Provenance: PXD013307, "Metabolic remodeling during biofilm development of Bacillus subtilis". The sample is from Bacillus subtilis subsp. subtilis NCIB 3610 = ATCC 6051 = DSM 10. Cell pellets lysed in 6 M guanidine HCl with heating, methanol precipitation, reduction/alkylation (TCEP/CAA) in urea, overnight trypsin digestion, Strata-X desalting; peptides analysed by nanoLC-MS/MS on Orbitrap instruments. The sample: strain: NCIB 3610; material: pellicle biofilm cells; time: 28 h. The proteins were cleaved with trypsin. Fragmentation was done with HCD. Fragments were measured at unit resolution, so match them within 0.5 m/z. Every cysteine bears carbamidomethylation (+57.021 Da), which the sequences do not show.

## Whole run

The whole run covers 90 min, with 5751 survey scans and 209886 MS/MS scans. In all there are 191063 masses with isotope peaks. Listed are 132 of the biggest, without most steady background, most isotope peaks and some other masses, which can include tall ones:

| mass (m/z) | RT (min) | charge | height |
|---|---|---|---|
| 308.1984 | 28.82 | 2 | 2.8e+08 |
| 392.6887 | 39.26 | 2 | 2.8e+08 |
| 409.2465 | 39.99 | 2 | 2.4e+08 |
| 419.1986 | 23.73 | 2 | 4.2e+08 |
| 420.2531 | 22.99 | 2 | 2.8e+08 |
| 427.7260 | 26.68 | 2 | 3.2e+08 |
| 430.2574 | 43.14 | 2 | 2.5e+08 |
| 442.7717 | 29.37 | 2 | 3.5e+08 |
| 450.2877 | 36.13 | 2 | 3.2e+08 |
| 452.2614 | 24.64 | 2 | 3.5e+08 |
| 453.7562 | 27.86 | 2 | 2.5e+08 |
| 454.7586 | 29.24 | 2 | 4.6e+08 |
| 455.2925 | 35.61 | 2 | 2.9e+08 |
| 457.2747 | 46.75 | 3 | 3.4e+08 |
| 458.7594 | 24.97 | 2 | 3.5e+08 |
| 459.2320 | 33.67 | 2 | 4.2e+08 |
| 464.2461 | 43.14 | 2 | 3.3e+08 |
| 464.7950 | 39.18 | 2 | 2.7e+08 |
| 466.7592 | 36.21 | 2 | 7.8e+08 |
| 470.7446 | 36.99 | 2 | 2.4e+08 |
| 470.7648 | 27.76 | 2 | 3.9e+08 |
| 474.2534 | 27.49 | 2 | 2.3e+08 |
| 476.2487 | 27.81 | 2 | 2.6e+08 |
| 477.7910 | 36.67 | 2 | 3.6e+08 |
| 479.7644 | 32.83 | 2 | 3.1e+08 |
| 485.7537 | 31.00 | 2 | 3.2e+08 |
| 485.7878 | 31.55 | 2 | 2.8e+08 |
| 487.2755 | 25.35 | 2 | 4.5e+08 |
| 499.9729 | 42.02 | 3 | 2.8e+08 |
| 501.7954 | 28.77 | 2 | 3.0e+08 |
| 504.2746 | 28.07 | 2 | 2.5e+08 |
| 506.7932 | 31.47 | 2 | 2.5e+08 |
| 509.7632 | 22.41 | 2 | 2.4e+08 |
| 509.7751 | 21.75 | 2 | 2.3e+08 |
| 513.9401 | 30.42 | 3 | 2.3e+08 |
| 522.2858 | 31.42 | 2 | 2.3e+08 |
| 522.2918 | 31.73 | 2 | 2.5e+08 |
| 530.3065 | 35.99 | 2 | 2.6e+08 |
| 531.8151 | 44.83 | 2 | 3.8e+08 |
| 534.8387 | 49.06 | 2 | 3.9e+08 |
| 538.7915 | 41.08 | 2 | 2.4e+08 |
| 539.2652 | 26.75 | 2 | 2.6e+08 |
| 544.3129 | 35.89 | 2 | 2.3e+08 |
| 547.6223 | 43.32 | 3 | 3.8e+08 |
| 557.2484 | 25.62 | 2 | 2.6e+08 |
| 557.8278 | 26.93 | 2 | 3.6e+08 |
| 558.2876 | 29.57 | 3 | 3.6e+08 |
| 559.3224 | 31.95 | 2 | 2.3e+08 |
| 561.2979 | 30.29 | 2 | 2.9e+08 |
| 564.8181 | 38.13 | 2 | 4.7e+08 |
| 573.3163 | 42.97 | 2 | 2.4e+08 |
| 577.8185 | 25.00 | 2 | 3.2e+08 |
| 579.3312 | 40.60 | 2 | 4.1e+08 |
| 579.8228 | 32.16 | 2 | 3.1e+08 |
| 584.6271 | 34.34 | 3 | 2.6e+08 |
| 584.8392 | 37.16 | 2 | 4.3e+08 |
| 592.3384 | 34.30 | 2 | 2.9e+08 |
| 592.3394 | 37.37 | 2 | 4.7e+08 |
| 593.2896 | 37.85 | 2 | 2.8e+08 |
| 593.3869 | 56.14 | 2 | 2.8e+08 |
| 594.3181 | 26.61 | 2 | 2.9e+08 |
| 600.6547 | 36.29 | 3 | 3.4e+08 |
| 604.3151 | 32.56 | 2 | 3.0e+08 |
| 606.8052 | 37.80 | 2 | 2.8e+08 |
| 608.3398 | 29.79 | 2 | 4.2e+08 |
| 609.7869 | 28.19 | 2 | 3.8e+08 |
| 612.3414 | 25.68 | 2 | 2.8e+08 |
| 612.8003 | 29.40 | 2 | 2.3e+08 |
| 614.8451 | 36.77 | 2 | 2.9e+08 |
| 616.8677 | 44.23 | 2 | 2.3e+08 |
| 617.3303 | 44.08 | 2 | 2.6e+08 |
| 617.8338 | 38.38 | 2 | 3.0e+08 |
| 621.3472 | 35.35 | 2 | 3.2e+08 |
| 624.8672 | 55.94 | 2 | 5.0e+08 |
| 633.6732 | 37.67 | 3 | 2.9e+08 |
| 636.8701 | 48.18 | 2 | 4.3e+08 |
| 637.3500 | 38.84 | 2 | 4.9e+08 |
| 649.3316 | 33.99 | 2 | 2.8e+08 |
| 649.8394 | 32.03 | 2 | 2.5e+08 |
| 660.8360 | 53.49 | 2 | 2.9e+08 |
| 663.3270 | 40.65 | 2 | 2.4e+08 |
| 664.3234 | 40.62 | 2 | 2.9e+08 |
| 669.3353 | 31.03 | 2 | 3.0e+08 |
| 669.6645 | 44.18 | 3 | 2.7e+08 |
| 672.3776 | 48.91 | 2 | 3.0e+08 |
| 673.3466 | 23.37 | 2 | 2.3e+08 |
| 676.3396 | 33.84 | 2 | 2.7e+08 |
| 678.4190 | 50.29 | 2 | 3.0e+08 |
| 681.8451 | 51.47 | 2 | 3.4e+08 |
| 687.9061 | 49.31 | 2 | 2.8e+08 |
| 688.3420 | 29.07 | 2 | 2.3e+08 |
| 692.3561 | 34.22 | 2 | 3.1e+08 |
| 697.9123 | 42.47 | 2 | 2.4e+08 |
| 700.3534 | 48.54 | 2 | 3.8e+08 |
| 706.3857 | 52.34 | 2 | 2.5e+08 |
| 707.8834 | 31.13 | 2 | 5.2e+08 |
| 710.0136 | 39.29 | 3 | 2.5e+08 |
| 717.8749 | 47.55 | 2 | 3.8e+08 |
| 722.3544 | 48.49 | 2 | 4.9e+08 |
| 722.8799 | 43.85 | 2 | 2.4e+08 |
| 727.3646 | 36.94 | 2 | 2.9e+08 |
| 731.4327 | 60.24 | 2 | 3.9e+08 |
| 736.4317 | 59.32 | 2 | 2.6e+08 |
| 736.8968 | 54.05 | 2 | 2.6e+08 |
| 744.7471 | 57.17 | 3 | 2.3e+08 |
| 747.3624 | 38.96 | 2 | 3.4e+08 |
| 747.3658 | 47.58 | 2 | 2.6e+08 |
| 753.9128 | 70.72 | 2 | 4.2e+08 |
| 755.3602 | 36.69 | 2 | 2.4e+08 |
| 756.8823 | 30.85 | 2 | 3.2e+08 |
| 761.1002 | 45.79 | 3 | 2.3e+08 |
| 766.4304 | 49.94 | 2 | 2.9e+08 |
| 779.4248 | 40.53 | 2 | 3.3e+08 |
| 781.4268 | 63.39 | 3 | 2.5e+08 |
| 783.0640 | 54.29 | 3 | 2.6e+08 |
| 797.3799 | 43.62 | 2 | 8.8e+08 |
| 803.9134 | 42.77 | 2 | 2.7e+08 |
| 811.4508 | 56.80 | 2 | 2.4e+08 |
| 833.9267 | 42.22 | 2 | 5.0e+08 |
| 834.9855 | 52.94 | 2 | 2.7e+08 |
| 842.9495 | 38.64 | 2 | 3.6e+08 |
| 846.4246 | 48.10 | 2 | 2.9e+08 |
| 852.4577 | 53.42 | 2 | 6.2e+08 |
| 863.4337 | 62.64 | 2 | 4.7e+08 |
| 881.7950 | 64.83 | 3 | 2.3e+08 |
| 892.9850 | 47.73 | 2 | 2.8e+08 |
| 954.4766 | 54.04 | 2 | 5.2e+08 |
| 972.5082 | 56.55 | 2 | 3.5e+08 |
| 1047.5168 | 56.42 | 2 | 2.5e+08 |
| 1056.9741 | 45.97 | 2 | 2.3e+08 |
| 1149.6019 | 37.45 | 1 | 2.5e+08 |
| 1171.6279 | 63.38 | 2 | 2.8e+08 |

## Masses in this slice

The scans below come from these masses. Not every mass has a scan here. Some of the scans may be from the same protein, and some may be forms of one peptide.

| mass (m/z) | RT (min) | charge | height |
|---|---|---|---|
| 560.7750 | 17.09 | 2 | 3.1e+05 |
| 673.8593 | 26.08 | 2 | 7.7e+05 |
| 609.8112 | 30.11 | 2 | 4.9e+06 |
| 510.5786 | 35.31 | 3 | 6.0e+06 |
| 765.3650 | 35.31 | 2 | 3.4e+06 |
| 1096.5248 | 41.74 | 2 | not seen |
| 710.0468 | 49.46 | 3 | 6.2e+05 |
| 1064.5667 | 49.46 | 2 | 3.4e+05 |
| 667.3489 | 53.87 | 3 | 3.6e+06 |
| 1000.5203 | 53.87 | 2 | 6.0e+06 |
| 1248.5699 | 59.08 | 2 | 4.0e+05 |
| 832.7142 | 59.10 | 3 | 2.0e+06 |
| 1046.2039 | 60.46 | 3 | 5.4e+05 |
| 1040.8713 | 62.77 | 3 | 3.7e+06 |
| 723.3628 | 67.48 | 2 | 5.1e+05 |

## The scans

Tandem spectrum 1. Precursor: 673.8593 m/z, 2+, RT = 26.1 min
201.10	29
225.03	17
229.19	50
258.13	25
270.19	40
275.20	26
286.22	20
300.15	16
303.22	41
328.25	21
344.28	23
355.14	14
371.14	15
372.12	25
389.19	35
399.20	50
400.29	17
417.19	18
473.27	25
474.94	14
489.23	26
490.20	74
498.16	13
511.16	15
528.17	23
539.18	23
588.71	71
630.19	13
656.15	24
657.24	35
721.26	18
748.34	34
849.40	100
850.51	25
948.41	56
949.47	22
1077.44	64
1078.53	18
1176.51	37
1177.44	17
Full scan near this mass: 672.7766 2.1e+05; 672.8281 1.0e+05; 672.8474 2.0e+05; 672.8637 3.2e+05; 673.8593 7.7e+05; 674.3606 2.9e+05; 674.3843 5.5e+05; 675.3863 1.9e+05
Matches:
1. AVVEVTCVADRK | confident
Source protein: Alpha-galactosidase (melA, O34645)
Peak assignments:
303.22	y2
489.23	y4
748.34	y6
849.40	y7
948.41	y8
474.94	y8 2+
1077.44	y9
539.18	y9 2+
1176.51	y10
588.71	y10 2+
270.19	b3
399.20	b4
498.16	b5
286.22	y2-NH3
371.14	a4
400.29	b4 M+1
850.51	y7 M+1
949.47	y8 M+1
1078.53	y9 M+1
1177.44	y10 M+1

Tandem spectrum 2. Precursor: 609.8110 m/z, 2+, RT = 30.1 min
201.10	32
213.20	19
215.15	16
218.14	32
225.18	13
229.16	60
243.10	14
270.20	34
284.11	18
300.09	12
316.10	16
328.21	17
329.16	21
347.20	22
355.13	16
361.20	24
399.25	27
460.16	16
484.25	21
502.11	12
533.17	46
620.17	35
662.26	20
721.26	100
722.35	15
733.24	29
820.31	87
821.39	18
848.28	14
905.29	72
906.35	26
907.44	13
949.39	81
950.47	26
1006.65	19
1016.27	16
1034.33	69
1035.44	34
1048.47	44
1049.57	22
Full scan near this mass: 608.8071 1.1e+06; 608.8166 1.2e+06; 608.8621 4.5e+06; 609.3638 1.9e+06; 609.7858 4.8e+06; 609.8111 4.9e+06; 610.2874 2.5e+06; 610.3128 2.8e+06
Compared with scan 1, this peptide measures about 128.10 Da lighter. The peaks in common include scan 1's b3 and b4. Shifted by that mass: scan 1's y4 to 361.20 (y3 here), y6 to 620.17 (y5 here), y7 to 721.26 (y6 here), y8 to 820.31 (y7 here), y9 to 949.39 (y8 here).
Matches:
1. AVVEVTCVADR | confident
Source protein: Alpha-galactosidase (melA, O34645)
Peak assignments:
361.20	y3
460.16	y4
620.17	y5
721.26	y6
820.31	y7
949.39	y8
1048.47	y9
270.20	b3
399.25	b4
722.35	y6 M+1
821.39	y7 M+1
950.47	y8 M+1
1049.57	y9 M+1

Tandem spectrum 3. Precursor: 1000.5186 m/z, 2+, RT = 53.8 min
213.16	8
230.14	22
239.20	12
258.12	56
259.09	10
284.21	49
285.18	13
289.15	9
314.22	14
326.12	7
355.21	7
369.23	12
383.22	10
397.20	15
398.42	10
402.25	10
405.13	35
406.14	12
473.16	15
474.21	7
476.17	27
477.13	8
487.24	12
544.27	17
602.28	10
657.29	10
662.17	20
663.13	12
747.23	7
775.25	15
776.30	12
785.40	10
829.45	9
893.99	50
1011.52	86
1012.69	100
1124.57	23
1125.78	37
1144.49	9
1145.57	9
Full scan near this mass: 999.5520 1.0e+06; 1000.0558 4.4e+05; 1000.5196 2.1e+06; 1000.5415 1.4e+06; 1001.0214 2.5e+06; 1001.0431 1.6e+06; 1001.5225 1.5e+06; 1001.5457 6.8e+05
Matches:
1. ITPCFAGELPEQLAALNR | confident
Source protein: Alpha-galactosidase (melA, O34645)
Peak assignments:
289.15	y2
402.25	y3
473.16	y4
544.27	y5
657.29	y6
785.40	y7
1011.52	y9
1124.57	y10
747.23	b7
284.21	a3

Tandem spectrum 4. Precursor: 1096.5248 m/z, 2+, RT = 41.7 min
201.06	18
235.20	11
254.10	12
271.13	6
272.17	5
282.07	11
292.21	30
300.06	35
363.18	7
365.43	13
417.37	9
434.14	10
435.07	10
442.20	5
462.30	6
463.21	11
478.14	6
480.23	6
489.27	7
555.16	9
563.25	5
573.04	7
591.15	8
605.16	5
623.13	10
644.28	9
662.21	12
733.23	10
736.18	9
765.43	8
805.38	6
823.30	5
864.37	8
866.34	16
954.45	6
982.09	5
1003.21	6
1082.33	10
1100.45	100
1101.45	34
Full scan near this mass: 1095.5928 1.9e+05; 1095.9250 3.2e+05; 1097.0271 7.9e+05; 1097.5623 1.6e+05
Matches:
1. EAVYQAAMLDPHTSAELSMK | confident
Source protein: Alpha-galactosidase (melA, O34645)
Peak assignments:
478.14	y4
765.43	y7
866.34	y8
1003.21	y9
1100.45	y10
201.06	b2
300.06	b3
463.21	b4
591.15	b5
662.21	b6
733.23	b7
864.37	b8
1082.33	y10-H2O
282.07	b3-H2O
573.04	b5-H2O
644.28	b6-H2O
563.25	a5
1101.45	y10 M+1

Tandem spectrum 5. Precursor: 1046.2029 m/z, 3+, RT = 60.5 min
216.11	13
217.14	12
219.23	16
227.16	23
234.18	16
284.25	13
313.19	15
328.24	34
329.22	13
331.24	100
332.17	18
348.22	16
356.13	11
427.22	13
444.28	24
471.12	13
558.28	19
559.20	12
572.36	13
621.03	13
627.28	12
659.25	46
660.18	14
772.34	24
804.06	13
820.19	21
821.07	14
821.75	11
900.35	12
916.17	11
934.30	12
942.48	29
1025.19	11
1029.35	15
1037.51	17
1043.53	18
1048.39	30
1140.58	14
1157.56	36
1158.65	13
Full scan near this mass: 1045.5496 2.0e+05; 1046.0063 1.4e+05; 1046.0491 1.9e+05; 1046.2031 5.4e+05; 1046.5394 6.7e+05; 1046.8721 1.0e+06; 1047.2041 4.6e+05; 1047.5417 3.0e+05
Matches:
1. IIEAM[Oxidation]ETNEPFTFGGNVLNTGLITNLPSK | fairly confident
Source protein: Alpha-galactosidase (melA, O34645)
Peak assignments:
234.18	y2
331.24	y3
444.28	y4
558.28	y5
659.25	y6
772.34	y7
942.48	y9
1043.53	y10
1157.56	y11
227.16	b2
356.13	b3
427.22	b4
216.11	y2-H2O
313.19	y3-H2O
1140.58	y11-NH3
900.35	b8-H2O
1029.35	b9-H2O
328.24	a3
660.18	y6 M+1
1158.65	y11 M+1

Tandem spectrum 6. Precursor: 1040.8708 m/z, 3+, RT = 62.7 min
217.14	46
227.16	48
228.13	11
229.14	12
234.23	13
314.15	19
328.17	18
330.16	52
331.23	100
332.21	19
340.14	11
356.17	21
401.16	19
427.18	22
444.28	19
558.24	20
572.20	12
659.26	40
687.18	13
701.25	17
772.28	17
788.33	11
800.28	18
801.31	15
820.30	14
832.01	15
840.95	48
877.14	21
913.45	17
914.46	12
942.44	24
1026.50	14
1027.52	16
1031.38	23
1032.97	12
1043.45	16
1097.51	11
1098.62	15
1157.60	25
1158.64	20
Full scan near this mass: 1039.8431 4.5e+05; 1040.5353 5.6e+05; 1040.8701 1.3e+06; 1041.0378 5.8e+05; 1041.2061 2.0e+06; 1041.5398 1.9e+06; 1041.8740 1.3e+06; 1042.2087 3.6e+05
Relative to scan 5, this peptide measures about 16.00 Da lighter. The peaks in common include that scan's b4, y3, y4, y6, y7, y9, y10 and y11.
Matches:
1. IIEAMETNEPFTFGGNVLNTGLITNLPSK | confident
Source protein: Alpha-galactosidase (melA, O34645)
Peak assignments:
331.23	y3
444.28	y4
659.26	y6
330.16	y6 2+
772.28	y7
942.44	y9
1043.45	y10
1157.60	y11
227.16	b2
356.17	b3
427.18	b4
687.18	b6
788.33	b7
1031.38	b9
217.14	y2-NH3
314.15	y3-NH3
1026.50	y10-NH3
328.17	a3
558.24	y5 or b5
1158.64	y11 M+1

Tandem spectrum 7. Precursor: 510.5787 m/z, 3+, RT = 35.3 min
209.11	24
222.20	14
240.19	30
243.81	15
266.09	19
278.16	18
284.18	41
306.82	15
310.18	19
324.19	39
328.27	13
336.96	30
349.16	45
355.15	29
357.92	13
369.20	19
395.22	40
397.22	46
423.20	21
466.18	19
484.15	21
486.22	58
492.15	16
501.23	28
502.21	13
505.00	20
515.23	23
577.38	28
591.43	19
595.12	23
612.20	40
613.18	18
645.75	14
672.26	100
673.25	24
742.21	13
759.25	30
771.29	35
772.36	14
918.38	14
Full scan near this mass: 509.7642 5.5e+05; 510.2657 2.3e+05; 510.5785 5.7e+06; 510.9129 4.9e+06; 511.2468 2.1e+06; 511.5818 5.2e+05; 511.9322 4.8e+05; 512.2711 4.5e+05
Matches:
1. [Gln->pyro-Glu]-QKDEQFVWHAMK | confident
Source protein: Uncharacterized aminotransferase YhxA (yhxA, P33189)
Peak assignments:
278.16	y2
349.16	y3
486.22	y4
243.81	y4 2+
672.26	y5
771.29	y6
918.38	y7
645.75	y10 2+
240.19	b2
355.15	b3
484.15	b4
612.20	b5
759.25	b6
591.43	b9 2+
466.18	b4-H2O
306.82	b5 2+ or y7 3+
613.18	b5 M+1
673.25	y5 M+1
772.36	y6 M+1

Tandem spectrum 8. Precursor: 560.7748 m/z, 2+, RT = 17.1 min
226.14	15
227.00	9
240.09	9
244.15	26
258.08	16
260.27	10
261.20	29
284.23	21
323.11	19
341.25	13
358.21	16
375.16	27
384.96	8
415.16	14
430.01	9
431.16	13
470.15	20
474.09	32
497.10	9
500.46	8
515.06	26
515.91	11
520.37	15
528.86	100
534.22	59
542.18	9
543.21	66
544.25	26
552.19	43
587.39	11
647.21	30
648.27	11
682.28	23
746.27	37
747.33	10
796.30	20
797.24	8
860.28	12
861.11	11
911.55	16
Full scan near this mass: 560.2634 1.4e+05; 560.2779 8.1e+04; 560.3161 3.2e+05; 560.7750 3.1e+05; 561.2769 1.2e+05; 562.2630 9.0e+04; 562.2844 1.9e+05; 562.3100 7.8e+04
Matches:
1. M[Oxidation]RDDIVNNK | confident
Source protein: Alpha-galactosidase (melA, O34645)
Peak assignments:
261.20	y2
375.16	y3
474.09	y4
587.39	y5
534.22	b4
647.21	b5
746.27	b6
860.28	b7
244.15	y2-NH3
358.21	y3-NH3
552.19	prec-H2O 2+
648.27	b5 M+1
747.33	b6 M+1

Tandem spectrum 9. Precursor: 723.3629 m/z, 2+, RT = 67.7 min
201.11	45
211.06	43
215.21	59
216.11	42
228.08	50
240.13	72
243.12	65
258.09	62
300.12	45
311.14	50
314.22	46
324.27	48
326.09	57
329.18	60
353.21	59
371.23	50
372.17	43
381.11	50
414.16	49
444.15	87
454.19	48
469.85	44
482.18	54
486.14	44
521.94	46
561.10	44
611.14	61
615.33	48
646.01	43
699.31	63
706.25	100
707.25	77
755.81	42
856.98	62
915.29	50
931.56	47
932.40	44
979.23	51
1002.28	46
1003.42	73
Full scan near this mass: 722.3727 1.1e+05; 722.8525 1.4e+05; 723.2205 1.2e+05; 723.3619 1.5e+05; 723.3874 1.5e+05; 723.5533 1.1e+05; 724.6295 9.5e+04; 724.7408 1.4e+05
Matches: no reliable match

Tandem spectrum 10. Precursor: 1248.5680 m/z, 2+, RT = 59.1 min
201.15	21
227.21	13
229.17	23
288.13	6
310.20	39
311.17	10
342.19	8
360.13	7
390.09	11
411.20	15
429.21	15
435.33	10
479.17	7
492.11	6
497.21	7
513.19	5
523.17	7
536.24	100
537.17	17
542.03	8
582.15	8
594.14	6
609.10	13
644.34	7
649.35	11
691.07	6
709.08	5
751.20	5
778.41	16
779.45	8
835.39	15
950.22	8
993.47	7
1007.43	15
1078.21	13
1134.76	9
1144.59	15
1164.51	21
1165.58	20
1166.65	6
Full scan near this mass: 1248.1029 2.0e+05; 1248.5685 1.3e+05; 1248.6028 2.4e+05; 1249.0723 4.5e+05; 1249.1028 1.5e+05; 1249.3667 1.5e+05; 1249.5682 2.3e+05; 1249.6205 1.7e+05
Matches:
1. DIISMCDDLFAAHGDWLPEYK | confident
Source protein: Alpha-galactosidase (melA, O34645)
Peak assignments:
310.20	y2
536.24	y4
649.35	y5
1007.43	y8
1144.59	y9
1078.21	y18 2+
1134.76	y19 2+
229.17	b2
342.19	b3
429.21	b4
950.22	b8
411.20	b4-H2O
201.15	a2
835.39	y6 or b7
537.17	y4 M+1

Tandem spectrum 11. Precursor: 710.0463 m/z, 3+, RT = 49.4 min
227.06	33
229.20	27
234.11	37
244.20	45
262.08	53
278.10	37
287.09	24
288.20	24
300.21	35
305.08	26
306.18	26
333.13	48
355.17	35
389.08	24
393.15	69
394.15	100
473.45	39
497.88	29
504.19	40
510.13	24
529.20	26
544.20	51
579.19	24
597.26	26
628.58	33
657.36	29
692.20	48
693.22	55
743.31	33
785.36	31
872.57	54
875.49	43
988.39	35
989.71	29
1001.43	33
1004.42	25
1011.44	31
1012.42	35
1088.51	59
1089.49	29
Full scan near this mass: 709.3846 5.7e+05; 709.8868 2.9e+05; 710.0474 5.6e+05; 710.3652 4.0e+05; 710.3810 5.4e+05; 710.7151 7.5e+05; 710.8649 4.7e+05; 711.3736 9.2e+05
Against scan 3, the neutral mass is about 128.09 Da heavier. The peaks in common include that scan's y5, y6, y7 and y9. Moved by the same mass: that scan's b7 to 875.49 (b8 here).
Matches:
1. KITPCFAGELPEQLAALNR | fairly confident
Source protein: Alpha-galactosidase (melA, O34645)
Peak assignments:
544.20	y5
657.36	y6
785.36	y7
393.15	y7 2+
1011.44	y9
875.49	b8
1004.42	b9

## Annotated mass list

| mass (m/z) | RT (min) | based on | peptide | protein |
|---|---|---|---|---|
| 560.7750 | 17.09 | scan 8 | M[Oxidation]RDDIVNNK | melA |
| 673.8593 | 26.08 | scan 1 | AVVEVTCVADRK | melA |
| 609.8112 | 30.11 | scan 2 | AVVEVTCVADR | melA |
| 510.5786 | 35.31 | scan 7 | [Gln->pyro-Glu]-QKDEQFVWHAMK | yhxA |
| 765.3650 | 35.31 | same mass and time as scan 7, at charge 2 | [Gln->pyro-Glu]-QKDEQFVWHAMK | yhxA |
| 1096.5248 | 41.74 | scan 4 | EAVYQAAMLDPHTSAELSMK | melA |
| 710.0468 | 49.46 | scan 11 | KITPCFAGELPEQLAALNR | melA |
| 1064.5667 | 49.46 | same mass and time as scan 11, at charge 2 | KITPCFAGELPEQLAALNR | melA |
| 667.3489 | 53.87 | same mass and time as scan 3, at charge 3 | ITPCFAGELPEQLAALNR | melA |
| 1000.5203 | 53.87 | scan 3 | ITPCFAGELPEQLAALNR | melA |
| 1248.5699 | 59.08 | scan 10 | DIISMCDDLFAAHGDWLPEYK | melA |
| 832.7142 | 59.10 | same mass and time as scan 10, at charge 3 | DIISMCDDLFAAHGDWLPEYK | melA |
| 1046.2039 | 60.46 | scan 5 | IIEAM[Oxidation]ETNEPFTFGGNVLNTGLITNLPSK | melA |
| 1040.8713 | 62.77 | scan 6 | IIEAMETNEPFTFGGNVLNTGLITNLPSK | melA |
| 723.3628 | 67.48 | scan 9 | unlabelled | - |

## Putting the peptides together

- Scans 1, 2, 3, 4, 5, 6, 8, 10 and 11: 8 peptides of Alpha-galactosidase (melA, O34645). These scans cover residues 292-300, 314-373 and 392-432 of its 432 residues.